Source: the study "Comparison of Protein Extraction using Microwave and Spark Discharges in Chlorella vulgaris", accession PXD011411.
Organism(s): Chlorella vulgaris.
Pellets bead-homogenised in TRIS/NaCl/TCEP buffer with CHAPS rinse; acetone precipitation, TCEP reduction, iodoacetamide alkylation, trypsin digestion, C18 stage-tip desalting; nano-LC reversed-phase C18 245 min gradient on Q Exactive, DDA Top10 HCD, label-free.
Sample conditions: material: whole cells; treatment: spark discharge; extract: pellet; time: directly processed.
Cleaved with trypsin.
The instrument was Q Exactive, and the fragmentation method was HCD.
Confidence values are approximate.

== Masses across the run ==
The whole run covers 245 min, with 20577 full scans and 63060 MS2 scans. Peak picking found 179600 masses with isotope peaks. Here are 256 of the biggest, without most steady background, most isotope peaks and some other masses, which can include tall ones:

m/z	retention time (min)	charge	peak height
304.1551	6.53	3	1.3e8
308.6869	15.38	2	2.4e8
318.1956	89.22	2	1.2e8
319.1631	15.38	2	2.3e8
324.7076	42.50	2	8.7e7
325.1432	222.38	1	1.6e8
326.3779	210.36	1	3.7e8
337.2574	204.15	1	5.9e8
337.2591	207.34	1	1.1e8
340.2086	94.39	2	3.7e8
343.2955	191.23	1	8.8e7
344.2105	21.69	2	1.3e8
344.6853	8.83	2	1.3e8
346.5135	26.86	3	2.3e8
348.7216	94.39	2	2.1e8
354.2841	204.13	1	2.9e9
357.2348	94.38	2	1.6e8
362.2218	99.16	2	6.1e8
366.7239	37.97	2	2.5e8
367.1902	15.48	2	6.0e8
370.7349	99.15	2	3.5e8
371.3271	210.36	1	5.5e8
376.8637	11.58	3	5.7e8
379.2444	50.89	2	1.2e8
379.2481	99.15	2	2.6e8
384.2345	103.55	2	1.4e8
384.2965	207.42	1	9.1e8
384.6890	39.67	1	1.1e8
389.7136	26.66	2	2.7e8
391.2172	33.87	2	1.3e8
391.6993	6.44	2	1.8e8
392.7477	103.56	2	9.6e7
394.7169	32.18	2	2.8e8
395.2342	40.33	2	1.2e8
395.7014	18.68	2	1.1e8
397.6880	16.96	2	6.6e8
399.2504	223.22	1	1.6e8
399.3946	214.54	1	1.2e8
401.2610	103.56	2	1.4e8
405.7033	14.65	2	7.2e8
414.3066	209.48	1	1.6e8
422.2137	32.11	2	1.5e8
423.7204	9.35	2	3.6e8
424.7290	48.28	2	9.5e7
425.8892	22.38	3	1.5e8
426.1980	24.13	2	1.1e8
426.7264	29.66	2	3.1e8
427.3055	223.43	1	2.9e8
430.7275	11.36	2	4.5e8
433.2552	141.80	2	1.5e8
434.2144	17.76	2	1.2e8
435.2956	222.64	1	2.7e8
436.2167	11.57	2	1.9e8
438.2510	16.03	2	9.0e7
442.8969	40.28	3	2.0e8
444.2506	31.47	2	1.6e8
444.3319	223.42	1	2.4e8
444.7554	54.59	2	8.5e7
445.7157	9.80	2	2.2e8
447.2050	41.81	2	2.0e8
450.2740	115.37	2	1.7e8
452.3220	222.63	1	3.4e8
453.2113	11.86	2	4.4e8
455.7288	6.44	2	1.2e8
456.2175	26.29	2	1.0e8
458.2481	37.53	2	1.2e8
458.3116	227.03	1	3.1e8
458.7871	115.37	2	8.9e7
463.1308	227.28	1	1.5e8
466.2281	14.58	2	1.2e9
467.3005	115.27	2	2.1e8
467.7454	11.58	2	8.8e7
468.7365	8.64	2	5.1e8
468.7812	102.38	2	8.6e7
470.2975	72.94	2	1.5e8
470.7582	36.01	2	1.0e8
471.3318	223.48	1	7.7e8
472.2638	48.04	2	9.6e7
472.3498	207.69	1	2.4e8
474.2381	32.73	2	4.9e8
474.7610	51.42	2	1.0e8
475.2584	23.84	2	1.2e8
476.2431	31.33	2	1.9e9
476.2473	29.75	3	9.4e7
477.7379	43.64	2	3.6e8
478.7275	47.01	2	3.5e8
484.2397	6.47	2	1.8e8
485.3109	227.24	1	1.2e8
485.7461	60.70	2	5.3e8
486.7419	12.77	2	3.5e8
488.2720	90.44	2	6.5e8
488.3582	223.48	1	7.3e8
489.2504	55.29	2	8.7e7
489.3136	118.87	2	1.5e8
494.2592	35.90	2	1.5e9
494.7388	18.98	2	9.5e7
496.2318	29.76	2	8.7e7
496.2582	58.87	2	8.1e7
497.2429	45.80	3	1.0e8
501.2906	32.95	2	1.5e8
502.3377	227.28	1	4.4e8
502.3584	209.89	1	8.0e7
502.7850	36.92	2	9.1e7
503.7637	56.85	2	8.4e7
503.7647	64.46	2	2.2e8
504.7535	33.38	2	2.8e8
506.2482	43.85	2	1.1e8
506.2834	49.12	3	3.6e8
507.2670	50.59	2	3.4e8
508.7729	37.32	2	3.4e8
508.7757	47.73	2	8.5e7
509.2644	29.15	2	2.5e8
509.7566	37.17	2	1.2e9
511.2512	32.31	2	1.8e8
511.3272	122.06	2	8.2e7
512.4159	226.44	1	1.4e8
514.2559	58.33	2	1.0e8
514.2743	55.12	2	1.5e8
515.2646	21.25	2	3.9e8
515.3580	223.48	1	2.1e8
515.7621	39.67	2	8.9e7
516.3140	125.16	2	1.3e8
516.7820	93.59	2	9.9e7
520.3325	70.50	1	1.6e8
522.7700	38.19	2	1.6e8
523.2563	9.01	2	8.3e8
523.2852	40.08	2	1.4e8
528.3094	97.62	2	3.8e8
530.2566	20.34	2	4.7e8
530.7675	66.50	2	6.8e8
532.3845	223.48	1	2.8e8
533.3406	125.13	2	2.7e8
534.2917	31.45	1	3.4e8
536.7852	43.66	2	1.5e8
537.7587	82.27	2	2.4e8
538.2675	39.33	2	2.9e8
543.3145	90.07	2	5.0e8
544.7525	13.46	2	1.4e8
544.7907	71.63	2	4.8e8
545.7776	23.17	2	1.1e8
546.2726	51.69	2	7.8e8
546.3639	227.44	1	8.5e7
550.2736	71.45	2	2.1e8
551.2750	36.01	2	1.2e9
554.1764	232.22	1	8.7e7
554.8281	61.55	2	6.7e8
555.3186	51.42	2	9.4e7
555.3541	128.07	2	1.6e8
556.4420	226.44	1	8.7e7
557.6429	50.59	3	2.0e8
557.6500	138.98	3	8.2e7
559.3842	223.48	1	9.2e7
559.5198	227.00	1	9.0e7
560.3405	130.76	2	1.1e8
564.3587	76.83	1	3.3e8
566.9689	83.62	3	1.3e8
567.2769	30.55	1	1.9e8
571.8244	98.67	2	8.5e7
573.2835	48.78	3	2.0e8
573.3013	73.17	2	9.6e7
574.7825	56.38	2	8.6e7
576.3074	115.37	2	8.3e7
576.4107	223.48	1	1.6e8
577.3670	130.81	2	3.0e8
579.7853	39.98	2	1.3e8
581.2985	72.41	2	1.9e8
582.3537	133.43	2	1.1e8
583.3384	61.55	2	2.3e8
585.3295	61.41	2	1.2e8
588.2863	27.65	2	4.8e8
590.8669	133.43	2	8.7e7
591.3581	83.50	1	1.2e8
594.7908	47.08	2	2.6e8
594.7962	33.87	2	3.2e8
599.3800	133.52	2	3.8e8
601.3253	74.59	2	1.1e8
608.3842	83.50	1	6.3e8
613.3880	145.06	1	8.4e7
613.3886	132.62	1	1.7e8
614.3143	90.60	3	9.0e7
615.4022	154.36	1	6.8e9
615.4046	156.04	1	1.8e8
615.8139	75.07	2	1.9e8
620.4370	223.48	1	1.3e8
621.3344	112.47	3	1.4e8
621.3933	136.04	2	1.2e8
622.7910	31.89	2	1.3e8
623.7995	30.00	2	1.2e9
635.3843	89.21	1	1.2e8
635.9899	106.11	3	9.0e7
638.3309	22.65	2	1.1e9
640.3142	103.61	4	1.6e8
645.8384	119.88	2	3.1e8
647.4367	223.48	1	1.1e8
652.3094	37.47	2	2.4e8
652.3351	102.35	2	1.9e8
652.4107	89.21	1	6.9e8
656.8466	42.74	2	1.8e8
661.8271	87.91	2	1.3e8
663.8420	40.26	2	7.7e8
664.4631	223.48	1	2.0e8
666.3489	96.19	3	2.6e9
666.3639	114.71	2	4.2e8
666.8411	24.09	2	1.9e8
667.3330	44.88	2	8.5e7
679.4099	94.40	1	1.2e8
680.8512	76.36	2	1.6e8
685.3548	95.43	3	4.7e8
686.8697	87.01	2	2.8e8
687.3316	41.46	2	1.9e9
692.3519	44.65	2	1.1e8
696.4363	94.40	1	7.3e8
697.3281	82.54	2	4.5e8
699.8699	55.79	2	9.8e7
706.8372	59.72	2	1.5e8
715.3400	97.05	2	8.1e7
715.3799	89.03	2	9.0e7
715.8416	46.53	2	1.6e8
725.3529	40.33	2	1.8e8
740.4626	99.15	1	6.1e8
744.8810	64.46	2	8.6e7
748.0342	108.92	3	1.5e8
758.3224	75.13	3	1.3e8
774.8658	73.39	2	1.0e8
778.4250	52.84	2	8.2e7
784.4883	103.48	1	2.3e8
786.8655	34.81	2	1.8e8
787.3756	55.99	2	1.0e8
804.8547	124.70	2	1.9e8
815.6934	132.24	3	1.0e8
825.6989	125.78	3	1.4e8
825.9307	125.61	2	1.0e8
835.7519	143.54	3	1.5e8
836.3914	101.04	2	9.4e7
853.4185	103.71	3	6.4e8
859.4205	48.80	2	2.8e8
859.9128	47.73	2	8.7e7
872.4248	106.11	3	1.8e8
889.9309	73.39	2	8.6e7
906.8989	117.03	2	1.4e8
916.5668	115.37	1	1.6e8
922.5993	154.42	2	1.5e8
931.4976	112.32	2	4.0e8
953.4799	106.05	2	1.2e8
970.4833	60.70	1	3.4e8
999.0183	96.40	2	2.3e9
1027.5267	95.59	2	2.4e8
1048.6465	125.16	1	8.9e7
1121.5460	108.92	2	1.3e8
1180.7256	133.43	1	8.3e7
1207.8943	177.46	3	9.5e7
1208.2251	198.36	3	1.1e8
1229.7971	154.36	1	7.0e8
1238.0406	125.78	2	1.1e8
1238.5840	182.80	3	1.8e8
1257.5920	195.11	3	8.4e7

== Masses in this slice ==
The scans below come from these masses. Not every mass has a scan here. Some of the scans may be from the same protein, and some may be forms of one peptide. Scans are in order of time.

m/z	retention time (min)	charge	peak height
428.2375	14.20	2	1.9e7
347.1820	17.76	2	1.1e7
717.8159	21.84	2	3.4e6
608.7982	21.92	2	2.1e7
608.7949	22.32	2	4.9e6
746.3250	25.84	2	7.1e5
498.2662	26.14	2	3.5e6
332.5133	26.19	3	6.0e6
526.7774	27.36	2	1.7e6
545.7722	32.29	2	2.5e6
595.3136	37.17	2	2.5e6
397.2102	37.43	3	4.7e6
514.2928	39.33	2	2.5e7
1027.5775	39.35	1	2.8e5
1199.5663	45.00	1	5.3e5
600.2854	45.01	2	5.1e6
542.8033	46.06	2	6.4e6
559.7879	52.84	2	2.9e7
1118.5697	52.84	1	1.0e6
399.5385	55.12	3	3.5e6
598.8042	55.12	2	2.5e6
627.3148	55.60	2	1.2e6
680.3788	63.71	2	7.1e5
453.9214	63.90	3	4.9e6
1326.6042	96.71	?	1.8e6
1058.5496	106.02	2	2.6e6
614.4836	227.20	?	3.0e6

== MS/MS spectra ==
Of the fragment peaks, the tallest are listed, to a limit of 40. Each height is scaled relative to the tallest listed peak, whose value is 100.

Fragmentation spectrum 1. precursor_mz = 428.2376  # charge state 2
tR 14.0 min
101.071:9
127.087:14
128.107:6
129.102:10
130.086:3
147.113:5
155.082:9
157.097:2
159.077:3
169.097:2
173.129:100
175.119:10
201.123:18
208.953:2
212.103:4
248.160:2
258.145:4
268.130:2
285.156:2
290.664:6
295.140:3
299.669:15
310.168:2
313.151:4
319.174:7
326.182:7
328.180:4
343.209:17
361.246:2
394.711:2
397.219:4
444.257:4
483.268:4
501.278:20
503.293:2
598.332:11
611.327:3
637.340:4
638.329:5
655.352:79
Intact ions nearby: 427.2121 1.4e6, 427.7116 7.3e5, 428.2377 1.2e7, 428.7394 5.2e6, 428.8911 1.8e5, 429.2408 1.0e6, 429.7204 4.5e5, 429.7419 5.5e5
Suggested sequence: TVGPGTPAR
Assignment confidence: high
Also possible: none
Source protein: Uncharacterized protein (D9Q98_004762, A0A9D4YXR7)
Fragment matches: 127.087 = int. GP-CO, 129.102 = int. VG-CO, 155.082 = int. GP, 157.097 = int. VG, 159.077 = int. GT, 169.097 = int. PA, 173.129 = a2, 175.119 = y1, 201.123 = b2, 212.103 = int. GPG, 258.145 = b3, 290.664 = y6-H2O(2+), 299.669 = y6(2+), 313.151 = int. GPGT, 319.174 = y7-H2O(2+), 326.182 = y3-NH3, 328.180 = y7(2+), 343.209 = y3, 444.257 = y4, 483.268 = y5-H2O, 501.278 = y5, 598.332 = y6, 637.340 = y7-H2O, 638.329 = y7-NH3, 655.352 = y7

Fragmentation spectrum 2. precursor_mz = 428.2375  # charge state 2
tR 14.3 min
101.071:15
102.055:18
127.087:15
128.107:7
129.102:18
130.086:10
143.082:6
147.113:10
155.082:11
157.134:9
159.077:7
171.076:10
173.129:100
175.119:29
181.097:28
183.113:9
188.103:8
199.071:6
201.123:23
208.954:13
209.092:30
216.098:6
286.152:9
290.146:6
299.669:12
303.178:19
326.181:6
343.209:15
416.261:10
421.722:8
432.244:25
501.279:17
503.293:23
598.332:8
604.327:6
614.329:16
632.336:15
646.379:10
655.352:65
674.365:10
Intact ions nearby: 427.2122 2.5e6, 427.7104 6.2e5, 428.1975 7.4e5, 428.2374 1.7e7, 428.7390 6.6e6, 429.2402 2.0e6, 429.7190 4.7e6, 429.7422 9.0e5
Same precursor as scan 1 and at about the same time. Recurring here: scan 1's b2, y1, y3, y5, y6, y6(2+) and y7.
Suggested sequence: TVGPGTPAR
Assignment confidence: high
Also possible: none
Source protein: Uncharacterized protein (D9Q98_004762, A0A9D4YXR7)
Fragment matches: 127.087 = int. GP-CO, 155.082 = int. GP, 159.077 = int. GT, 173.129 = a2, 175.119 = y1, 183.113 = b2-H2O, 201.123 = b2, 299.669 = y6(2+), 326.181 = y3-NH3, 343.209 = y3, 501.279 = y5, 598.332 = y6, 655.352 = y7

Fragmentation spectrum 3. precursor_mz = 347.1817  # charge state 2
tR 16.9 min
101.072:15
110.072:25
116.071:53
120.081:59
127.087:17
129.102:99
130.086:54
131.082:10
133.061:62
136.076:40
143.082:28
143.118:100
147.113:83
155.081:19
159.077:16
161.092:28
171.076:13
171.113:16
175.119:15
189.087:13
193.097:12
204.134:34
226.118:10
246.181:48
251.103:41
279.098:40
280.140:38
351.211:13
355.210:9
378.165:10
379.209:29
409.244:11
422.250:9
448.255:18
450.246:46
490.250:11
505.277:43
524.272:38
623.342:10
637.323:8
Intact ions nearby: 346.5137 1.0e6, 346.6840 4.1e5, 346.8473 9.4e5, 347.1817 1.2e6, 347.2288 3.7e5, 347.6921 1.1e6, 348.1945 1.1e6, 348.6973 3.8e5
Suggested sequence: STGPFGK
Assignment confidence: fairly high
Also possible: none
Source protein: Uncharacterized protein (D9Q98_004762, A0A9D4YXR7)
Fragment matches: 120.081 = imm F, 129.102 = y1-H2O, 130.086 = y1-NH3, 147.113 = y1, 161.092 = a2, 171.076 = b2-H2O, 189.087 = b2, 204.134 = y2, 448.255 = y4, 505.277 = y5

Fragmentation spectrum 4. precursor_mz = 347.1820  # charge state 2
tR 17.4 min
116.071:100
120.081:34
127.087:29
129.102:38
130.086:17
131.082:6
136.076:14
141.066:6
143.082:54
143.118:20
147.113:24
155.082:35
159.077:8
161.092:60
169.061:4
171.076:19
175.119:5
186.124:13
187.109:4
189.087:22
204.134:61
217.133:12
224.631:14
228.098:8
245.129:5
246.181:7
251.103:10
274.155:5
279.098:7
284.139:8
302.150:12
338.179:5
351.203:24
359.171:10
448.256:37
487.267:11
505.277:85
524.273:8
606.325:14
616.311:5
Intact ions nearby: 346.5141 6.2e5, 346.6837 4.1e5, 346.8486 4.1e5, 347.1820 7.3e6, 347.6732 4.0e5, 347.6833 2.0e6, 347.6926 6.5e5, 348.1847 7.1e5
The same precursor as scan 3. Recurring here: scan 3's b2, y1, y2, y4 and y5.
Suggested sequence: STGPFGK
Assignment confidence: high
Also possible: none
Source protein: Uncharacterized protein (D9Q98_004762, A0A9D4YXR7)
Fragment matches: 120.081 = imm F, 127.087 = int. GP-CO, 129.102 = y1-H2O, 130.086 = y1-NH3, 131.082 = int. TG-CO, 141.066 = int. TG-H2O, 147.113 = y1, 155.082 = int. GP, 159.077 = int. TG, 161.092 = a2, 171.076 = b2-H2O, 186.124 = y2-H2O, 187.109 = y2-NH3, 189.087 = b2, 204.134 = y2, 217.133 = int. PF-CO, 224.631 = y4(2+), 228.098 = b3-H2O, 245.129 = int. PF, 302.150 = int. GPF, 338.179 = prec-H2O(2+), 351.203 = y3, 359.171 = int. GPFG, 448.256 = y4, 505.277 = y5, 606.325 = y6

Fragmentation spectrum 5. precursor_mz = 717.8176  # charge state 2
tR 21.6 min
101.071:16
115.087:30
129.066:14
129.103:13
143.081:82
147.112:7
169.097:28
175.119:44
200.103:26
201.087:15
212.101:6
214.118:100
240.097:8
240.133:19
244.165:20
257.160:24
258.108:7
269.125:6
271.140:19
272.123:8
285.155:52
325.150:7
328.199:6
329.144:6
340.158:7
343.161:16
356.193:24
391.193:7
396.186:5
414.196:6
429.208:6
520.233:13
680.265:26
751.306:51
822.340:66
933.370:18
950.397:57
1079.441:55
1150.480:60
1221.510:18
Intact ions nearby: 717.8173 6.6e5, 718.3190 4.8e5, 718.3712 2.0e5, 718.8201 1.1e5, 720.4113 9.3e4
Suggested sequence: AAAAAEQAAC[+57.0215]ETDR
Assignment confidence: high
Also possible: none
Source protein: Uncharacterized protein (D9Q98_004762, A0A9D4YXR7)
Fragment matches: 101.071 = imm Q, 115.087 = a2, 143.081 = b2, 175.119 = y1, 200.103 = int. QA, 201.087 = int. AE, 214.118 = b3, 240.097 = int. EQ-H2O, 257.160 = a4, 258.108 = int. EQ, 271.140 = int. QAA, 272.123 = int. AAE, 285.155 = b4, 328.199 = a5, 329.144 = int. AEQ, 343.161 = int. AAAE, 356.193 = b5, 391.193 = y3, 520.233 = y4, 680.265 = y5, 751.306 = y6, 822.340 = y7, 933.370 = y8-NH3, 950.397 = y8, 1079.441 = y9, 1150.480 = y10, 1221.510 = y11

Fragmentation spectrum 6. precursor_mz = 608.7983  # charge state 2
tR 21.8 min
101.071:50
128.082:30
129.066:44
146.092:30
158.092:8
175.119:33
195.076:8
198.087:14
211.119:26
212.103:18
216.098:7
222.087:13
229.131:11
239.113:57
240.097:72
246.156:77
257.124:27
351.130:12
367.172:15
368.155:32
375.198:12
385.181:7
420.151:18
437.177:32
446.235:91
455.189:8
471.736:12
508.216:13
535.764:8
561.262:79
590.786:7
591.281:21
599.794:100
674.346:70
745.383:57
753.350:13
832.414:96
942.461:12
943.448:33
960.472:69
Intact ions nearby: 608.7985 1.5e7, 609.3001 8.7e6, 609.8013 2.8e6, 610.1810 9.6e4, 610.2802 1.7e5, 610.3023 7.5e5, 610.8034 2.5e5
Suggested sequence: QQQSALDAEAR
Assignment confidence: high
Also possible: none
Source protein: Uncharacterized protein (D9Q98_004762, A0A9D4YXR7)
Fragment matches: 101.071 = a1, 158.092 = y1-NH3, 175.119 = y1, 198.087 = int. QS-H2O, 216.098 = int. QS, 229.131 = a2, 239.113 = b2-H2O, 240.097 = b2-NH3, 246.156 = y2, 257.124 = b2, 367.172 = b3-H2O, 368.155 = b3-NH3, 375.198 = y3, 385.181 = b3, 446.235 = y4, 455.189 = b4-NH3, 471.736 = y9-H2O(2+), 535.764 = y10-H2O(2+), 561.262 = y5, 599.794 = prec-H2O(2+), 674.346 = y6, 745.383 = y7, 753.350 = b7-H2O, 832.414 = y8, 942.461 = y9-H2O, 943.448 = y9-NH3, 960.472 = y9

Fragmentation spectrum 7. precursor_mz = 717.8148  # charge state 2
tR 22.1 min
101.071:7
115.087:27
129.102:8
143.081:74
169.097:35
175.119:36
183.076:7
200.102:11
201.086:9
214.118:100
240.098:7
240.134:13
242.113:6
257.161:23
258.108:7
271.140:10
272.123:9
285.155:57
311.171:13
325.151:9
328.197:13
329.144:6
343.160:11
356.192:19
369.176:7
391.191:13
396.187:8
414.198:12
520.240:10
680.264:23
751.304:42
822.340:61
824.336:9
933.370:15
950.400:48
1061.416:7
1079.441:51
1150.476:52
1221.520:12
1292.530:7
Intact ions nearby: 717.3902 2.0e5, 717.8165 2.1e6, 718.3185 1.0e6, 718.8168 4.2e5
The same precursor as scan 5. Recurring here: that scan's y4, y5, y6, y7, y8, y9, y10 and y11.
Suggested sequence: AAAAAEQAAC[+57.0215]ETDR
Assignment confidence: high
Also possible: none
Source protein: Uncharacterized protein (D9Q98_004762, A0A9D4YXR7)
Fragment matches: 101.071 = imm Q, 115.087 = a2, 143.081 = b2, 175.119 = y1, 183.076 = int. AE-H2O, 200.102 = int. QA, 201.086 = int. AE, 214.118 = b3, 240.098 = int. EQ-H2O, 257.161 = a4, 258.108 = int. EQ, 271.140 = int. QAA, 272.123 = int. AAE, 285.155 = b4, 328.197 = a5, 329.144 = int. AEQ, 343.160 = int. AAAE, 356.192 = b5, 391.191 = y3, 520.240 = y4, 680.264 = y5, 751.304 = y6, 822.340 = y7, 933.370 = y8-NH3, 950.400 = y8, 1079.441 = y9, 1150.476 = y10, 1221.520 = y11

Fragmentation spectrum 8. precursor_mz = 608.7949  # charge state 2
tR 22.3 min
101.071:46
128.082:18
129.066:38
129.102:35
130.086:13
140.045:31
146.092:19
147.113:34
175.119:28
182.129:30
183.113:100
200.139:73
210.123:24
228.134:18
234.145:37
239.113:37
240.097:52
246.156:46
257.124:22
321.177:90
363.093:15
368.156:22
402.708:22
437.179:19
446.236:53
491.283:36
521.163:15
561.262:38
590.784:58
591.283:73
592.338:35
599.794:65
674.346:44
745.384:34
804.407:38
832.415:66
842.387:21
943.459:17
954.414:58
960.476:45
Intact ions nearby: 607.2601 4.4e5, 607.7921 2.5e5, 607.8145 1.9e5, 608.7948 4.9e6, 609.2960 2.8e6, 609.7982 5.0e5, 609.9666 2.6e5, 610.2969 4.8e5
The same precursor as scan 6. Shared peaks include scan 6's y1, y2, y4, y5, y6, y7, y8 and y9.
Suggested sequence: QQQSALDAEAR
Assignment confidence: fairly high
Also possible: none
Source protein: Uncharacterized protein (D9Q98_004762, A0A9D4YXR7)
Fragment matches: 101.071 = a1, 175.119 = y1, 239.113 = b2-H2O, 240.097 = b2-NH3, 246.156 = y2, 257.124 = b2, 368.156 = b3-NH3, 446.236 = y4, 561.262 = y5, 599.794 = prec-H2O(2+), 674.346 = y6, 745.384 = y7, 832.415 = y8, 954.414 = b9-NH3, 960.476 = y9

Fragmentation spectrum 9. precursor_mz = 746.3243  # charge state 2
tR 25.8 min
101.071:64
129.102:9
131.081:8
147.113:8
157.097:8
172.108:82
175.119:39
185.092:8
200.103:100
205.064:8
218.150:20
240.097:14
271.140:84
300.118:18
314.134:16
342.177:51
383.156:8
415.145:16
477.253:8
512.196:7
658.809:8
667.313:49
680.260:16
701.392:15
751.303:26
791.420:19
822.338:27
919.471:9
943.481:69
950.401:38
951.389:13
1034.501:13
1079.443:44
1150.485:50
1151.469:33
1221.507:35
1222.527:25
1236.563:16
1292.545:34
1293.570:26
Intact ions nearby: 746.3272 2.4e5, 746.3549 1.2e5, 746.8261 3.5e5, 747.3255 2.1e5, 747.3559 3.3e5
Relative to scan 5, this peptide measures about 57.01 Da heavier. The peaks in common include that scan's y1, y5, y6, y7, y8, y9, y10 and y11. Shifted by that mass: that scan's b3 to 271.140, b4 to 342.177.
Suggested sequence: [+57.0215]-AAAAAEQAAC[+57.0215]ETDR
Assignment confidence: medium
Also possible: none
Source protein: Uncharacterized protein (D9Q98_004762, A0A9D4YXR7), if the peptide is right
Fragment matches: 101.071 = a1, 172.108 = a2, 175.119 = y1, 200.103 = b2, 271.140 = b3, 342.177 = b4, 680.260 = y5, 751.303 = y6, 822.338 = y7, 950.401 = y8, 1079.443 = y9, 1150.485 = y10, 1221.507 = y11, 1292.545 = y12

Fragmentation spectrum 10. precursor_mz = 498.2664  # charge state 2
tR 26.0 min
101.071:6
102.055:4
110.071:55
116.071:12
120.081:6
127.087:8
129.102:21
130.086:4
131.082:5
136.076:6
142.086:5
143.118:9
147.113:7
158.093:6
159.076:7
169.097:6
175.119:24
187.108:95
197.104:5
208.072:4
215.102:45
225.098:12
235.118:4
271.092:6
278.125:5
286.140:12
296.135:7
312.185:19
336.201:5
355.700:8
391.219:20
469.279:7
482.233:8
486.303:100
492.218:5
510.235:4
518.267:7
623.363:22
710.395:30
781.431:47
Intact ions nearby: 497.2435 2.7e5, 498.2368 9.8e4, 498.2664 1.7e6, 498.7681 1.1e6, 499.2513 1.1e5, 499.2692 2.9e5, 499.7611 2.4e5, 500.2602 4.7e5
Suggested sequence: DVASHPTLR
Assignment confidence: high
Also possible: none
Source protein: Uncharacterized protein (D9Q98_004762, A0A9D4YXR7)
Fragment matches: 110.071 = imm H, 131.082 = int. AS-CO, 158.093 = y1-NH3, 159.076 = int. AS, 175.119 = y1, 187.108 = a2, 197.104 = int. SH-CO, 215.102 = b2, 225.098 = int. SH, 235.118 = int. HP, 278.125 = int. ASH-H2O, 286.140 = b3, 296.135 = int. ASH, 312.185 = y5(2+), 355.700 = y6(2+), 391.219 = y7(2+), 469.279 = y4-NH3, 482.233 = a5, 486.303 = y4, 492.218 = b5-H2O, 510.235 = b5, 623.363 = y5, 710.395 = y6, 781.431 = y7

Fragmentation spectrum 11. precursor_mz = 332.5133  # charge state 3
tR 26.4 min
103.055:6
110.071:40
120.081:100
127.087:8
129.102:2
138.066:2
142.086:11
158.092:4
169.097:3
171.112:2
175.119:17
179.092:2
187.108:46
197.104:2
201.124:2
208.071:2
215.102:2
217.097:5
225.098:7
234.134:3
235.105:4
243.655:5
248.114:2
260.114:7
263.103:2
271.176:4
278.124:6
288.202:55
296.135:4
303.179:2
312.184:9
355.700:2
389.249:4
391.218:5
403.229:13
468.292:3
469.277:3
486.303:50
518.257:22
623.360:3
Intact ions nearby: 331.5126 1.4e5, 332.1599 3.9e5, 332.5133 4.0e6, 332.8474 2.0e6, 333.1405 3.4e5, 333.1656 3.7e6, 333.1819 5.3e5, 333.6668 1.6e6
Same neutral mass as scan 10, in a different charge state and at about the same time. Shared peaks include that scan's b2, y1, y4, y5, y5(2+), y6(2+) and y7(2+).
Suggested sequence: DVASHPTLR
Assignment confidence: high
Also possible: none
Source protein: Uncharacterized protein (D9Q98_004762, A0A9D4YXR7)
Fragment matches: 110.071 = imm H, 158.092 = y1-NH3, 171.112 = int. VA, 175.119 = y1, 187.108 = a2, 197.104 = int. SH-CO, 215.102 = b2, 225.098 = int. SH, 243.655 = y4(2+), 271.176 = y2-NH3, 278.124 = int. ASH-H2O, 288.202 = y2, 296.135 = int. ASH, 303.179 = y5-H2O(2+), 312.184 = y5(2+), 355.700 = y6(2+), 389.249 = y3, 391.218 = y7(2+), 468.292 = y4-H2O, 469.277 = y4-NH3, 486.303 = y4, 623.360 = y5

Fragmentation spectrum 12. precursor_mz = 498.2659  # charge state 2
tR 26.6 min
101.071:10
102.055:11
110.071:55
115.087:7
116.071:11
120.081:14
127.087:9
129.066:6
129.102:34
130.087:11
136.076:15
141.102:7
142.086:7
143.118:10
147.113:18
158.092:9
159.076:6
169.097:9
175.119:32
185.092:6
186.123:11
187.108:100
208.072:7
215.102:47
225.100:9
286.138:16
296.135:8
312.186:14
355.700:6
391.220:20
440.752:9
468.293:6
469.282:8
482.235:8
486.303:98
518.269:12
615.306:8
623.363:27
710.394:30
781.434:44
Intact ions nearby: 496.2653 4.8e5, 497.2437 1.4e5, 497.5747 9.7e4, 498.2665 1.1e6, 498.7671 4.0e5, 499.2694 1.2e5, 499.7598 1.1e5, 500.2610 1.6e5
Same neutral mass as scan 11, at another charge and at about the same time. The peaks in common include scan 11's b2, y1, y4, y5, y5(2+), y6(2+) and y7(2+).
Suggested sequence: DVASHPTLR
Assignment confidence: high
Also possible: none
Source protein: Uncharacterized protein (D9Q98_004762, A0A9D4YXR7)
Fragment matches: 110.071 = imm H, 158.092 = y1-NH3, 159.076 = int. AS, 175.119 = y1, 187.108 = a2, 215.102 = b2, 225.100 = int. SH, 286.138 = b3, 296.135 = int. ASH, 312.186 = y5(2+), 355.700 = y6(2+), 391.220 = y7(2+), 440.752 = y8(2+), 468.293 = y4-H2O, 469.282 = y4-NH3, 486.303 = y4, 623.363 = y5, 710.394 = y6, 781.434 = y7

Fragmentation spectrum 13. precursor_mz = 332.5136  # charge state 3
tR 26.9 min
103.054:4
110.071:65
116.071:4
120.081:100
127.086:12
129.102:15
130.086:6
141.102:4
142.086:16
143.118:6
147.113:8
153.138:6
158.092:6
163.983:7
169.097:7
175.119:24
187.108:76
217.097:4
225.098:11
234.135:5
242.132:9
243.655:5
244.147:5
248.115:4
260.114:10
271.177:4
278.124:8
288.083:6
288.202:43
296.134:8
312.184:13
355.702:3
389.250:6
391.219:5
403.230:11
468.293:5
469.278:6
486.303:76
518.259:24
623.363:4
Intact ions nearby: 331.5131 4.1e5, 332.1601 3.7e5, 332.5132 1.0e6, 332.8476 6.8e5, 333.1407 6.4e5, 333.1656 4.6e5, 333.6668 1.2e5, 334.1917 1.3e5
Same neutral mass as scan 10, at another charge. The peaks in common include that scan's y1, y4, y5, y5(2+), y6(2+) and y7(2+).
Suggested sequence: DVASHPTLR
Assignment confidence: high
Also possible: none
Source protein: Uncharacterized protein (D9Q98_004762, A0A9D4YXR7)
Fragment matches: 110.071 = imm H, 158.092 = y1-NH3, 175.119 = y1, 187.108 = a2, 225.098 = int. SH, 243.655 = y4(2+), 271.177 = y2-NH3, 278.124 = int. ASH-H2O, 288.202 = y2, 296.134 = int. ASH, 312.184 = y5(2+), 355.702 = y6(2+), 389.250 = y3, 391.219 = y7(2+), 468.293 = y4-H2O, 469.278 = y4-NH3, 486.303 = y4, 623.363 = y5

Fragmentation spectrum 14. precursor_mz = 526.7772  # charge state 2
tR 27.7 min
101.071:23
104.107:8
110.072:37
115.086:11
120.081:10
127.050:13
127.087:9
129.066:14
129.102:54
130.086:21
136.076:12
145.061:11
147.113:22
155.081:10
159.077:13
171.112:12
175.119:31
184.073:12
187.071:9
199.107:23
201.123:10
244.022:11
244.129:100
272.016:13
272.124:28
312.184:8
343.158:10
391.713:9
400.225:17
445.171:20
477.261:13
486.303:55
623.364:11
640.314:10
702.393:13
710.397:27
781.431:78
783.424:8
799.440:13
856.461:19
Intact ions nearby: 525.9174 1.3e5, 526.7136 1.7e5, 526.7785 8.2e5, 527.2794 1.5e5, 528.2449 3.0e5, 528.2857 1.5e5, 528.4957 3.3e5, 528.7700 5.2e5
Against scan 13, this peptide measures about 57.02 Da heavier. The peaks in common include scan 13's y1, y4, y5 and y5(2+).
Suggested sequence: [+57.0215]-DVASHPTLR
Assignment confidence: low
Also possible: D[+57.0215]VASHPTLR [very low]
These differ only in where the modification sits.
Source protein: Uncharacterized protein (D9Q98_004762, A0A9D4YXR7), if the peptide is right
Fragment matches, assuming the first: 110.072 = imm H, 145.061 = a1, 159.077 = int. AS, 171.112 = int. VA, 175.119 = y1, 199.107 = int. PT, 244.129 = a2, 272.124 = b2, 312.184 = y5(2+), 343.158 = b3, 486.303 = y4, 623.364 = y5, 710.397 = y6, 781.431 = y7

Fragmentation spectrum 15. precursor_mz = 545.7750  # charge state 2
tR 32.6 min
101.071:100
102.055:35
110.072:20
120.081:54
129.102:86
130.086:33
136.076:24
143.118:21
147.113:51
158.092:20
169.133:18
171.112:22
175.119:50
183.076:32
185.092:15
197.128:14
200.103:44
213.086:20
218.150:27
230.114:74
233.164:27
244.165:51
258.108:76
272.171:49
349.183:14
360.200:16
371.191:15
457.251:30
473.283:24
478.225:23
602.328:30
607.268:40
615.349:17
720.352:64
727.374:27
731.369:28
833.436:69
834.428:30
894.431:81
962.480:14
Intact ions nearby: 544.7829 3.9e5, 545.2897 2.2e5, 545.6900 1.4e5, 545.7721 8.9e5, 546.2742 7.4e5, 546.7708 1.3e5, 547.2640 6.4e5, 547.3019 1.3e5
Suggested sequence: [+57.0215]-AEIIEESSR
Assignment confidence: fairly high
Also possible: none
Source protein: Uncharacterized protein (D9Q98_004762, A0A9D4YXR7)
Fragment matches: 101.071 = a1, 102.055 = imm E, 158.092 = y1-NH3, 175.119 = y1, 230.114 = a2, 258.108 = b2, 349.183 = y3, 371.191 = b3, 478.225 = y4, 607.268 = y5, 720.352 = y6, 833.436 = y7, 962.480 = y8

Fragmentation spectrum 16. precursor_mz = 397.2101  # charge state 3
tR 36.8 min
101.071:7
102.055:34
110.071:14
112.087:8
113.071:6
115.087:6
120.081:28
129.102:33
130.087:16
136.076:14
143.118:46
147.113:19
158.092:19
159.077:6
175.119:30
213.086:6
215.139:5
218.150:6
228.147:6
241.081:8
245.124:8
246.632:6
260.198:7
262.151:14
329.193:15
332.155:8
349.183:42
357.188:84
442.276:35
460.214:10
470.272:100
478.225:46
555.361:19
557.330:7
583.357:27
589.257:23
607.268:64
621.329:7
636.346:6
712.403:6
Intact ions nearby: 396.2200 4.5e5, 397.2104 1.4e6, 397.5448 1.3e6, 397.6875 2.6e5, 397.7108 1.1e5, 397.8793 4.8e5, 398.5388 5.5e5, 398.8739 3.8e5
Relative to scan 15, the neutral mass is about 99.07 Da heavier. The peaks in common include scan 15's y1, y3, y4 and y5. Shifted by that mass: scan 15's b2 to 357.188 (b3 here), b3 to 470.272 (b4 here).
Suggested sequence: RAEIIEESSR
Assignment confidence: high
Also possible: none
Source protein: Uncharacterized protein (D9Q98_004762, A0A9D4YXR7)
Fragment matches: 102.055 = imm E, 112.087 = imm R-NH3, 158.092 = y1-NH3, 175.119 = y1, 228.147 = b2, 245.124 = y2-NH3, 262.151 = y2, 329.193 = a3, 332.155 = y3-NH3, 349.183 = y3, 357.188 = b3, 442.276 = a4, 460.214 = y4-H2O, 470.272 = b4, 478.225 = y4, 555.361 = a5, 583.357 = b5, 589.257 = y5-H2O, 607.268 = y5, 712.403 = b6

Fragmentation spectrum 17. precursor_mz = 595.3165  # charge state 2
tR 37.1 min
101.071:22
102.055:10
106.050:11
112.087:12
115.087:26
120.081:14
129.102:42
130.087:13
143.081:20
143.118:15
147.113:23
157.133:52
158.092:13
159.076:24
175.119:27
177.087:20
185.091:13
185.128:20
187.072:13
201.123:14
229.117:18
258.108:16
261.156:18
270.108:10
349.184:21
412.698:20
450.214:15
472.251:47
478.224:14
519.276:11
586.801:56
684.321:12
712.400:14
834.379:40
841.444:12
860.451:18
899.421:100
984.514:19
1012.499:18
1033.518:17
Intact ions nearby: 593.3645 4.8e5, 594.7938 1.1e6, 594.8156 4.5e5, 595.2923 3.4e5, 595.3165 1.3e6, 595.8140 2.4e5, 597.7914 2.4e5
The same neutral mass as scan 16, in a different charge state and at about the same time. Recurring here: that scan's b6, y1, y3 and y4.
Suggested sequence: RAEIIEESSR
Assignment confidence: fairly high
Also possible: none
Source protein: Uncharacterized protein (D9Q98_004762, A0A9D4YXR7)
Fragment matches: 102.055 = imm E, 112.087 = imm R-NH3, 158.092 = y1-NH3, 175.119 = y1, 349.184 = y3, 478.224 = y4, 586.801 = prec-NH3(2+), 712.400 = b6, 841.444 = b7, 1033.518 = y9

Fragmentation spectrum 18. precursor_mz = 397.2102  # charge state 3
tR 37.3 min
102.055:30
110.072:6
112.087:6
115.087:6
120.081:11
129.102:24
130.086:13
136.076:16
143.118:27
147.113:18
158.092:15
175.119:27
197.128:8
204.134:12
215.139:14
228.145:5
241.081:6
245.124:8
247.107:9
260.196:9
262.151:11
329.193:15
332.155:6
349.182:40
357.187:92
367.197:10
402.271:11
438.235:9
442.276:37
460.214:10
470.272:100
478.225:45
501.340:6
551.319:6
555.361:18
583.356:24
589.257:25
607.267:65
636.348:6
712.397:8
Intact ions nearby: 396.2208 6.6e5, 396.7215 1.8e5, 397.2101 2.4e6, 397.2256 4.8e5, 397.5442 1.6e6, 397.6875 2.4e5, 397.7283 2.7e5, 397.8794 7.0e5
Same precursor as scan 16. Recurring here: scan 16's b4, b5, b6, y1, y2, y3, y4 and y5.
Suggested sequence: RAEIIEESSR
Assignment confidence: high
Also possible: none
Source protein: Uncharacterized protein (D9Q98_004762, A0A9D4YXR7)
Fragment matches: 102.055 = imm E, 112.087 = imm R-NH3, 158.092 = y1-NH3, 175.119 = y1, 228.145 = b2, 245.124 = y2-NH3, 262.151 = y2, 329.193 = a3, 332.155 = y3-NH3, 349.182 = y3, 357.187 = b3, 442.276 = a4, 460.214 = y4-H2O, 470.272 = b4, 478.225 = y4, 555.361 = a5, 583.356 = b5, 589.257 = y5-H2O, 607.267 = y5, 712.397 = b6

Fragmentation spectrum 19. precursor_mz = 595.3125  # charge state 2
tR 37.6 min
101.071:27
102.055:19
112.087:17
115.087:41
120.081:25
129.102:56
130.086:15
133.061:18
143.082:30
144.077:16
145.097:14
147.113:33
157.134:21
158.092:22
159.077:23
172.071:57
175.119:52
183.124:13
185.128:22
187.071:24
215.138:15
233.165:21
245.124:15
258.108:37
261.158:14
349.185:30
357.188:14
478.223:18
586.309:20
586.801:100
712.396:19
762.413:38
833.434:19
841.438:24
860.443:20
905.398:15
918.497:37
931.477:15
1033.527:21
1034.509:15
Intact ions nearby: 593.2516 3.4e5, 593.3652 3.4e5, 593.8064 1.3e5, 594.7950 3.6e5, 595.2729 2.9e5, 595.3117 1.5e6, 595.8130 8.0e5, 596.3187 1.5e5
The same neutral mass as scan 18, in a different charge state and at about the same time. Recurring here: that scan's b3, b6, y1, y3 and y4.
Suggested sequence: RAEIIEESSR
Assignment confidence: high
Also possible: none
Source protein: Uncharacterized protein (D9Q98_004762, A0A9D4YXR7)
Fragment matches: 102.055 = imm E, 112.087 = imm R-NH3, 158.092 = y1-NH3, 175.119 = y1, 245.124 = y2-NH3, 349.185 = y3, 357.188 = b3, 478.223 = y4, 586.309 = prec-H2O(2+), 586.801 = prec-NH3(2+), 712.396 = b6, 833.434 = y7, 841.438 = b7, 1033.527 = y9

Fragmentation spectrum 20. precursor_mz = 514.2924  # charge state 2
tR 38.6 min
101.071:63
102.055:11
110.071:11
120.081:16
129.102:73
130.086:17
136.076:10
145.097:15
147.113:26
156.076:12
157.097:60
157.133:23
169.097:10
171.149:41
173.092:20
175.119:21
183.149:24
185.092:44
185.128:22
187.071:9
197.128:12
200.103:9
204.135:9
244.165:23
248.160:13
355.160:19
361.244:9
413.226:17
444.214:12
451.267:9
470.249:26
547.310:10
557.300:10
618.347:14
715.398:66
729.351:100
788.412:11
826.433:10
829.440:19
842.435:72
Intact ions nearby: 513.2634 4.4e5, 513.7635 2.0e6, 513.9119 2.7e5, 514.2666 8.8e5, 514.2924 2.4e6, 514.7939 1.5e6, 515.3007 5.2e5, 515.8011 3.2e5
Suggested sequence: IAQPAADLTK
Assignment confidence: high
Also possible: none
Source protein: Uncharacterized protein (D9Q98_004762, A0A9D4YXR7)
Fragment matches: 101.071 = imm Q, 129.102 = y1-H2O, 130.086 = y1-NH3, 147.113 = y1, 157.133 = a2, 185.128 = b2, 248.160 = y2, 355.160 = int. PAAD, 361.244 = y3, 413.226 = y8-H2O(2+), 547.310 = y5, 618.347 = y6, 715.398 = y7, 826.433 = y8-NH3

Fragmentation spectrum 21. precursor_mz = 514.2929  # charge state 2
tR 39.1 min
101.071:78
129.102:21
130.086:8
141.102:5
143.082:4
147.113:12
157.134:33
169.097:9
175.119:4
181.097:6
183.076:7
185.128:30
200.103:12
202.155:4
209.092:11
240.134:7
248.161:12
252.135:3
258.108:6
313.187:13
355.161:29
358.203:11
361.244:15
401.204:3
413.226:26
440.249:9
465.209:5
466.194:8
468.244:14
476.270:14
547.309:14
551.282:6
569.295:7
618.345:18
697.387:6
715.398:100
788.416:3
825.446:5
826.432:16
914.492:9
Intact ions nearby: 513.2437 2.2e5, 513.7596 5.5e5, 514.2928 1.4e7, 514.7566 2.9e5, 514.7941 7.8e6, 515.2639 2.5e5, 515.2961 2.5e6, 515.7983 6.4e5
The same precursor as scan 20. Recurring here: scan 20's b2, y1, y2, y3, y5, y6 and y7.
Suggested sequence: IAQPAADLTK
Assignment confidence: high
Also possible: none
Source protein: Uncharacterized protein (D9Q98_004762, A0A9D4YXR7)
Fragment matches: 101.071 = imm Q, 129.102 = y1-H2O, 130.086 = y1-NH3, 141.102 = int. PA-CO, 143.082 = int. AA, 147.113 = y1, 157.134 = a2, 169.097 = int. PA, 185.128 = b2, 200.103 = int. AQ, 240.134 = int. PAA, 248.161 = y2, 258.108 = int. AAD, 313.187 = b3, 355.161 = int. PAAD, 358.203 = y7(2+), 361.244 = y3, 401.204 = int. ADLT, 413.226 = y8-H2O(2+), 468.244 = int. PAADL, 476.270 = y4, 547.309 = y5, 569.295 = int. PAADLT, 618.345 = y6, 697.387 = y7-H2O, 715.398 = y7, 825.446 = y8-H2O, 826.432 = y8-NH3, 914.492 = y9

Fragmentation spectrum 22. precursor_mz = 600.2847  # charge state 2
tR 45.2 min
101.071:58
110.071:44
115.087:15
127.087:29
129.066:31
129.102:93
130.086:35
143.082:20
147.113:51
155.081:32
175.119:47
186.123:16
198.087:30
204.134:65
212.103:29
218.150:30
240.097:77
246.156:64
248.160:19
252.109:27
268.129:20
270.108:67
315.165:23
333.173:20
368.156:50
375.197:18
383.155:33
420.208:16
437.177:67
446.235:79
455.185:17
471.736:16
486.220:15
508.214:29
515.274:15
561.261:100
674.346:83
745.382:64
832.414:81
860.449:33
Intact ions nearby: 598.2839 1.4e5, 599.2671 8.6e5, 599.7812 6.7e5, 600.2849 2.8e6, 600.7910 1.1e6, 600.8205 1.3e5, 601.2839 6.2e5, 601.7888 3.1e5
Relative to scan 8, this peptide measures about 17.02 Da lighter. The peaks in common include that scan's y1, y2, y4, y5, y6, y7 and y8. Moved by the same mass: scan 8's b2 to 240.097.
Suggested sequence: [-17.0265]-QQQSALDAEAR
Assignment confidence: high
Also possible: none
Source protein: Uncharacterized protein (D9Q98_004762, A0A9D4YXR7)
Fragment matches: 101.071 = imm Q, 175.119 = y1, 212.103 = a2, 240.097 = b2, 246.156 = y2, 368.156 = b3, 375.197 = y3, 437.177 = b4-H2O, 446.235 = y4, 455.185 = b4, 471.736 = y9-H2O(2+), 508.214 = b5-H2O, 561.261 = y5, 674.346 = y6, 745.382 = y7, 832.414 = y8

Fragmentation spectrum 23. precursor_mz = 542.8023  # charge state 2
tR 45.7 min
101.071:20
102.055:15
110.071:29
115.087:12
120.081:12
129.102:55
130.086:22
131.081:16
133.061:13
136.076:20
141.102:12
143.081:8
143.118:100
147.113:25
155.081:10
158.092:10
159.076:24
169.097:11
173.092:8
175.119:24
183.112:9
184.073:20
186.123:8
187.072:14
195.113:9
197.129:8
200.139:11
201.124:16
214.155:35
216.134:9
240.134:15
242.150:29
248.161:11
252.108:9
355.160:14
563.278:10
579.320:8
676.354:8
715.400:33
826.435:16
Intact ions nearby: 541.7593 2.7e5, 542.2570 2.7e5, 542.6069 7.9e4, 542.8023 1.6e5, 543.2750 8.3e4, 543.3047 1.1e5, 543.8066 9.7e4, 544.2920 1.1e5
Suggested sequence: [+57.0215]-IAQPAADLTK
Assignment confidence: very low
Also possible: none
Source protein: Uncharacterized protein (D9Q98_004762, A0A9D4YXR7), if the peptide is right
Fragment matches: 101.071 = imm Q, 129.102 = y1-H2O, 130.086 = y1-NH3, 143.118 = a1, 147.113 = y1, 214.155 = a2, 240.134 = int. PAA, 242.150 = b2, 248.161 = y2, 355.160 = int. PAAD, 715.400 = y7, 826.435 = y8-NH3

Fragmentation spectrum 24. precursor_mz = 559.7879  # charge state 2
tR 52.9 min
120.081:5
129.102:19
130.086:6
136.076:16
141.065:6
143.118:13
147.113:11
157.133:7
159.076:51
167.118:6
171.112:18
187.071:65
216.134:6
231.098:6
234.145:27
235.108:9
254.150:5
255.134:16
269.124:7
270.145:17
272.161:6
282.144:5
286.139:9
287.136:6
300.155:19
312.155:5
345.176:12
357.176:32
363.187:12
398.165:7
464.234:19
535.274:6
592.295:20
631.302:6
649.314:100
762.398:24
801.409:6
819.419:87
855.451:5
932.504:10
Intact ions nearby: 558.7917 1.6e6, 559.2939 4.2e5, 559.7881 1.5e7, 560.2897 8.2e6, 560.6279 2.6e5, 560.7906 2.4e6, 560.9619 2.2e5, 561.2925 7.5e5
Suggested sequence: DALGLGGATESK
Assignment confidence: high
Also possible: none
Source protein: Uncharacterized protein (D9Q98_004762, A0A9D4YXR7)
Fragment matches: 129.102 = y1-H2O, 130.086 = y1-NH3, 143.118 = int. LG-CO, 147.113 = y1, 159.076 = a2, 171.112 = int. LG, 187.071 = b2, 216.134 = y2-H2O, 231.098 = int. TE, 234.145 = y2, 272.161 = a3, 282.144 = b3-H2O, 287.136 = int. GGAT, 300.155 = b3, 345.176 = y3-H2O, 357.176 = b4, 363.187 = y3, 464.234 = y4, 535.274 = y5, 592.295 = y6, 631.302 = y7-H2O, 649.314 = y7, 762.398 = y8, 801.409 = y9-H2O, 819.419 = y9, 932.504 = y10

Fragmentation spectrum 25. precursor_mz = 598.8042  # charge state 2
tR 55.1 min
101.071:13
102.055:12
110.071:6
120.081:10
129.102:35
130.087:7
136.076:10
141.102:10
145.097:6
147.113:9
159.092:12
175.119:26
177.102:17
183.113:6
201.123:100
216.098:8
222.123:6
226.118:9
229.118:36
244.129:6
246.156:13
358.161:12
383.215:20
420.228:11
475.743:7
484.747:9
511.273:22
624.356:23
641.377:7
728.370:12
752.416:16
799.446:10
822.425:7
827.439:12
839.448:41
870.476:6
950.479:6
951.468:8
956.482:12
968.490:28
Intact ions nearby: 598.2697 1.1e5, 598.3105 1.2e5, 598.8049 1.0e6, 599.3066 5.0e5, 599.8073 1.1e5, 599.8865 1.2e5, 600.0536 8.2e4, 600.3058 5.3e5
Suggested sequence: DLESQLQHAR
Assignment confidence: high
Also possible: none
Source protein: Uncharacterized protein (D9Q98_004762, A0A9D4YXR7)
Fragment matches: 101.071 = imm Q, 102.055 = imm E, 110.071 = imm H, 175.119 = y1, 201.123 = a2, 216.098 = int. SQ, 229.118 = b2, 246.156 = y2, 358.161 = b3, 383.215 = y3, 420.228 = y7(2+), 475.743 = y8-H2O(2+), 484.747 = y8(2+), 511.273 = y4, 624.356 = y5, 752.416 = y6, 822.425 = y7-NH3, 839.448 = y7, 950.479 = y8-H2O, 968.490 = y8

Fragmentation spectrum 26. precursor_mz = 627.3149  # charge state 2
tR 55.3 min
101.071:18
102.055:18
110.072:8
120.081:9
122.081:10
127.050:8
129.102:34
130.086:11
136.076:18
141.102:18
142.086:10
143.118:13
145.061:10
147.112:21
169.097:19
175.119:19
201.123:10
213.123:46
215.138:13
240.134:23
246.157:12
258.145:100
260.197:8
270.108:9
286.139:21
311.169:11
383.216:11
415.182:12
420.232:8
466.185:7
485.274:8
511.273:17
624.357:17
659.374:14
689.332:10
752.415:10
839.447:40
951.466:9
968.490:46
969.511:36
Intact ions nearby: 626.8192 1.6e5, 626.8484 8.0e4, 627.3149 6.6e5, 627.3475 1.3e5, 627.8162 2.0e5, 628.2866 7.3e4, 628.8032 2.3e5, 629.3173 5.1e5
Against scan 25, this peptide measures about 57.02 Da heavier. Recurring here: that scan's y2, y3, y4, y5, y6, y7, y7(2+) and y8. Shifted by that mass: that scan's b2 to 286.139, b3 to 415.182.
Suggested sequence: [+57.0215]-DLESQLQHAR
Assignment confidence: low
Also possible: D[+57.0215]LESQLQHAR [very low]
These differ only in where the modification sits.
Source protein: Uncharacterized protein (D9Q98_004762, A0A9D4YXR7), if the peptide is right
Fragment matches, assuming the first: 101.071 = imm Q, 102.055 = imm E, 110.072 = imm H, 145.061 = a1, 175.119 = y1, 246.157 = y2, 258.145 = a2, 286.139 = b2, 383.216 = y3, 415.182 = b3, 420.232 = y7(2+), 511.273 = y4, 624.357 = y5, 752.415 = y6, 839.447 = y7, 951.466 = y8-NH3, 968.490 = y8

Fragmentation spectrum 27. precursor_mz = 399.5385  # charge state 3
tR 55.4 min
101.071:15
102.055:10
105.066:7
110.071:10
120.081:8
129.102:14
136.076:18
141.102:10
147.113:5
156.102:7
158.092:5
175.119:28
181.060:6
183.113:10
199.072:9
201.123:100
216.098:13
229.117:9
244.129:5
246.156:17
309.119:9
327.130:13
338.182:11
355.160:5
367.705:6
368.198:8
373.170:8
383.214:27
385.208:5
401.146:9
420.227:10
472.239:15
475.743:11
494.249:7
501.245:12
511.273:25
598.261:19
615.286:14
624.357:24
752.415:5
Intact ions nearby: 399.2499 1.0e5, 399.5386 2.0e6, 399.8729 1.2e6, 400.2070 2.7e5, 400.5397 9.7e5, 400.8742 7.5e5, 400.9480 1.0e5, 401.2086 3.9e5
Same neutral mass as scan 25, in a different charge state and at about the same time. Shared peaks include scan 25's b2, y1, y2, y3, y4, y5, y6 and y7(2+).
Suggested sequence: DLESQLQHAR
Assignment confidence: high
Also possible: none
Source protein: Uncharacterized protein (D9Q98_004762, A0A9D4YXR7)
Fragment matches: 101.071 = imm Q, 102.055 = imm E, 110.071 = imm H, 158.092 = y1-NH3, 175.119 = y1, 201.123 = a2, 216.098 = int. SQ, 229.117 = b2, 246.156 = y2, 368.198 = y6-NH3(2+), 383.214 = y3, 420.227 = y7(2+), 475.743 = y8-H2O(2+), 494.249 = y4-NH3, 511.273 = y4, 624.357 = y5, 752.415 = y6

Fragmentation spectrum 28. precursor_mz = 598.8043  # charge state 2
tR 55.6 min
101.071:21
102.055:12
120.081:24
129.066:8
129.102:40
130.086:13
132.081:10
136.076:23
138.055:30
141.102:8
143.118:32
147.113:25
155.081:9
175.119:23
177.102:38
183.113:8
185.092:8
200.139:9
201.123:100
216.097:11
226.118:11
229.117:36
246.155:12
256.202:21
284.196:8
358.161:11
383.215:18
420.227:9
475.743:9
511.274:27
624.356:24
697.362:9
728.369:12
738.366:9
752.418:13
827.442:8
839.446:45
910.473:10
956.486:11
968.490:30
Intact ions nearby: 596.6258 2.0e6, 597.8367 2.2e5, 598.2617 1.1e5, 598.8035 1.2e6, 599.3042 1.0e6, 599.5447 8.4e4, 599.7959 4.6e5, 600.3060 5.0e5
Same precursor as scan 25. Shared peaks include scan 25's y2, y3, y4, y5, y6, y7, y7(2+) and y8.
Suggested sequence: DLESQLQHAR
Assignment confidence: high
Also possible: none
Source protein: Uncharacterized protein (D9Q98_004762, A0A9D4YXR7)
Fragment matches: 101.071 = imm Q, 102.055 = imm E, 175.119 = y1, 201.123 = a2, 216.097 = int. SQ, 229.117 = b2, 246.155 = y2, 358.161 = b3, 383.215 = y3, 420.227 = y7(2+), 475.743 = y8-H2O(2+), 511.274 = y4, 624.356 = y5, 752.418 = y6, 839.446 = y7, 968.490 = y8

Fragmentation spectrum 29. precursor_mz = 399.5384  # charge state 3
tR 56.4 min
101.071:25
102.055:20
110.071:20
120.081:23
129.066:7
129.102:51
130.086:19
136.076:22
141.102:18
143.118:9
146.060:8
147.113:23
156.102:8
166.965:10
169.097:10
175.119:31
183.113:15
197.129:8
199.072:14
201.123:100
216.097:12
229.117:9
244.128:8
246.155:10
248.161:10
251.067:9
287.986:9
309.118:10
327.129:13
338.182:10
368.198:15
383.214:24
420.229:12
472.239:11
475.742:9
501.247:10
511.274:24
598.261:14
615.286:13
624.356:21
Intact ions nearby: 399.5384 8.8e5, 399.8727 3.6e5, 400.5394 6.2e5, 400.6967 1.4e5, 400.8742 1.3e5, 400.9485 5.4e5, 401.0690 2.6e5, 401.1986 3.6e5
The same precursor as scan 27. The peaks in common include that scan's b2, y1, y2, y3, y4, y5 and y7(2+).
Suggested sequence: DLESQLQHAR
Assignment confidence: high
Also possible: none
Source protein: Uncharacterized protein (D9Q98_004762, A0A9D4YXR7)
Fragment matches: 101.071 = imm Q, 102.055 = imm E, 110.071 = imm H, 175.119 = y1, 201.123 = a2, 229.117 = b2, 246.155 = y2, 368.198 = y6-NH3(2+), 383.214 = y3, 420.229 = y7(2+), 475.742 = y8-H2O(2+), 511.274 = y4, 624.356 = y5

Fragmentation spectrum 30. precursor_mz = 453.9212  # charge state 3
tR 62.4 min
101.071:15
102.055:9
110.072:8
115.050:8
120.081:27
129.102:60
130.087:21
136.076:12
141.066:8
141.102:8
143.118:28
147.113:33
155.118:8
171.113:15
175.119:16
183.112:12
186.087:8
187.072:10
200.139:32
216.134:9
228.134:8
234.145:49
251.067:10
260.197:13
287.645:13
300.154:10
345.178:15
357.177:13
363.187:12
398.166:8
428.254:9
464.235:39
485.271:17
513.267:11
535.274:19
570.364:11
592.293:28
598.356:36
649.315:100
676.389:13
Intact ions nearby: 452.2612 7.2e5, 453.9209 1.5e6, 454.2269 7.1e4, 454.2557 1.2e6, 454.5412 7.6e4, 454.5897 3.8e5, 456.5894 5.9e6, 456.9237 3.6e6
Compared with scan 24, this peptide measures about 241.18 Da heavier. The peaks in common include scan 24's y1, y2, y3, y4, y5, y6 and y7. Moved by the same mass: scan 24's b2 to 428.254 (b4 here), b4 to 598.356 (b6 here).
Suggested sequence: IKDALGLGGATESK
Assignment confidence: high
Also possible: none
Source protein: Uncharacterized protein (D9Q98_004762, A0A9D4YXR7)
Fragment matches: 102.055 = imm E, 115.050 = int. GG, 129.102 = y1-H2O, 130.087 = y1-NH3, 143.118 = int. LG-CO, 147.113 = y1, 171.113 = int. LG, 186.087 = int. GGA, 187.072 = int. DA, 216.134 = y2-H2O, 228.134 = int. GLG, 234.145 = y2, 287.645 = y6-H2O(2+), 300.154 = int. DAL, 345.178 = y3-H2O, 357.177 = int. DALG, 363.187 = y3, 428.254 = b4, 464.235 = y4, 535.274 = y5, 570.364 = a6, 592.293 = y6, 598.356 = b6, 649.315 = y7

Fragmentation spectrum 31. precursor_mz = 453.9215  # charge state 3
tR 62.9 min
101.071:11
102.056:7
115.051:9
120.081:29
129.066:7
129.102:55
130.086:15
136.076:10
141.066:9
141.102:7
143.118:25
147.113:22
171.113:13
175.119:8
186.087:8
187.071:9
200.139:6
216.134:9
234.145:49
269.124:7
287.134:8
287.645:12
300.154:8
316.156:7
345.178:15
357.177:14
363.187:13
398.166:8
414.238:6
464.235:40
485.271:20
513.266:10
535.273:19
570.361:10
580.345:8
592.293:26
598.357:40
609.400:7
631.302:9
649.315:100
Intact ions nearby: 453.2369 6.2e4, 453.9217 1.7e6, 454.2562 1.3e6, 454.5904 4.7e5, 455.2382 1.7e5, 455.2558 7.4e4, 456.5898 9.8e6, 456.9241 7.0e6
Same precursor as scan 30. The peaks in common include scan 30's b6, y1, y2, y3, y4, y5, y6 and y7.
Suggested sequence: IKDALGLGGATESK
Assignment confidence: high
Also possible: none
Source protein: Uncharacterized protein (D9Q98_004762, A0A9D4YXR7)
Fragment matches: 101.071 = int. GA-CO, 102.056 = imm E, 115.051 = int. GG, 129.066 = int. GA, 129.102 = y1-H2O, 130.086 = y1-NH3, 143.118 = int. LG-CO, 147.113 = y1, 171.113 = int. LG, 186.087 = int. GGA, 187.071 = int. DA, 216.134 = y2-H2O, 234.145 = y2, 287.134 = int. GGAT, 287.645 = y6-H2O(2+), 300.154 = int. DAL, 316.156 = y7-H2O(2+), 345.178 = y3-H2O, 357.177 = int. DALG, 363.187 = y3, 464.235 = y4, 535.273 = y5, 570.361 = a6, 580.345 = b6-H2O, 592.293 = y6, 598.357 = b6, 631.302 = y7-H2O, 649.315 = y7

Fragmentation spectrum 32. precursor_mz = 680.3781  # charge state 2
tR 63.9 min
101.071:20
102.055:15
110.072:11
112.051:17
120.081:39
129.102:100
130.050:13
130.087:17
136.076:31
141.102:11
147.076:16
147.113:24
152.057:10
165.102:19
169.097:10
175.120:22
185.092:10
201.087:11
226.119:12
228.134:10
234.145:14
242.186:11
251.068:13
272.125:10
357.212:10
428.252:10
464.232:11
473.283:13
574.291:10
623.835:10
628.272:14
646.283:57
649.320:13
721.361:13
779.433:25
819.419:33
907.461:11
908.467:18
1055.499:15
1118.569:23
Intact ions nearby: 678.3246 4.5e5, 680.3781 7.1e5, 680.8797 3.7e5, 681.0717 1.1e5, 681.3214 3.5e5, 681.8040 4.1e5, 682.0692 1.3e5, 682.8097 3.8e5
Same neutral mass as scan 30, at another charge, but 2 min later. Shared peaks include scan 30's b4, y1, y2, y4 and y7.
Suggested sequence: IKDALGLGGATESK
Assignment confidence: high
Also possible: none
Source protein: Uncharacterized protein (D9Q98_004762, A0A9D4YXR7)
Fragment matches: 102.055 = imm E, 129.102 = y1-H2O, 130.087 = y1-NH3, 147.113 = y1, 228.134 = int. GLG, 234.145 = y2, 242.186 = b2, 357.212 = b3, 428.252 = b4, 464.232 = y4, 623.835 = y13(2+), 649.320 = y7, 819.419 = y9, 1118.569 = y12

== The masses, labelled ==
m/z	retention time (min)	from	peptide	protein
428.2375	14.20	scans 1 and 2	TVGPGTPAR	Uncharacterized protein (A0A9D4YXR7)
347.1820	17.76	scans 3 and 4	STGPFGK	Uncharacterized protein (A0A9D4YXR7)
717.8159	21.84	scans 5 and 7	AAAAAEQAAC[+57.0215]ETDR	Uncharacterized protein (A0A9D4YXR7)
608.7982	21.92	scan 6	QQQSALDAEAR	Uncharacterized protein (A0A9D4YXR7)
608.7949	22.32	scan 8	QQQSALDAEAR	Uncharacterized protein (A0A9D4YXR7)
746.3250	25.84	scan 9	[+57.0215]-AAAAAEQAAC[+57.0215]ETDR (uncertain)	Uncharacterized protein (A0A9D4YXR7), if the peptide is right
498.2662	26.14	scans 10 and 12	DVASHPTLR	Uncharacterized protein (A0A9D4YXR7)
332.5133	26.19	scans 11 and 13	DVASHPTLR	Uncharacterized protein (A0A9D4YXR7)
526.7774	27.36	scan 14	[+57.0215]-DVASHPTLR (uncertain)	Uncharacterized protein (A0A9D4YXR7), if the peptide is right
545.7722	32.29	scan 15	[+57.0215]-AEIIEESSR	Uncharacterized protein (A0A9D4YXR7)
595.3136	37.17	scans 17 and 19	RAEIIEESSR	Uncharacterized protein (A0A9D4YXR7)
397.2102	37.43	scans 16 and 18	RAEIIEESSR	Uncharacterized protein (A0A9D4YXR7)
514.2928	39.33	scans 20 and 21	IAQPAADLTK	Uncharacterized protein (A0A9D4YXR7)
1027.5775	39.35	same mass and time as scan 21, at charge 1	IAQPAADLTK	Uncharacterized protein (A0A9D4YXR7)
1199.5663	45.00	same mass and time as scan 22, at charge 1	[-17.0265]-QQQSALDAEAR	Uncharacterized protein (A0A9D4YXR7)
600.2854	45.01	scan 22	[-17.0265]-QQQSALDAEAR	Uncharacterized protein (A0A9D4YXR7)
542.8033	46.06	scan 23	[+57.0215]-IAQPAADLTK (only a guess)	Uncharacterized protein (A0A9D4YXR7), if the peptide is right
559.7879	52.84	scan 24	DALGLGGATESK	Uncharacterized protein (A0A9D4YXR7)
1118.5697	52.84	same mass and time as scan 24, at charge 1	DALGLGGATESK	Uncharacterized protein (A0A9D4YXR7)
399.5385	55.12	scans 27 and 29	DLESQLQHAR	Uncharacterized protein (A0A9D4YXR7)
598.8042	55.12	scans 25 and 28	DLESQLQHAR	Uncharacterized protein (A0A9D4YXR7)
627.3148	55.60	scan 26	[+57.0215]-DLESQLQHAR (uncertain)	Uncharacterized protein (A0A9D4YXR7), if the peptide is right
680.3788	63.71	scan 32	IKDALGLGGATESK	Uncharacterized protein (A0A9D4YXR7)
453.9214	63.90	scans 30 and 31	IKDALGLGGATESK	Uncharacterized protein (A0A9D4YXR7)
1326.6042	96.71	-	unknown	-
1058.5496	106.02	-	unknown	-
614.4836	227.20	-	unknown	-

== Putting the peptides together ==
- Scans 1, 2, 3, 4, 5, 6, 7, 8, 10, 11, 12, 13, 15, 16, 17, 18, 19, 20, 21, 22, 24, 25, 27, 28, 29, 30, 31 and 32: 11 peptides of Uncharacterized protein (D9Q98_004762, A0A9D4YXR7). These scans cover residues 6-14, 22-42, 58-66, 94-107, 131-141, 149-158 and 168-187 of its 587 residues. Scans 9, 14, 23 and 26 may belong here too.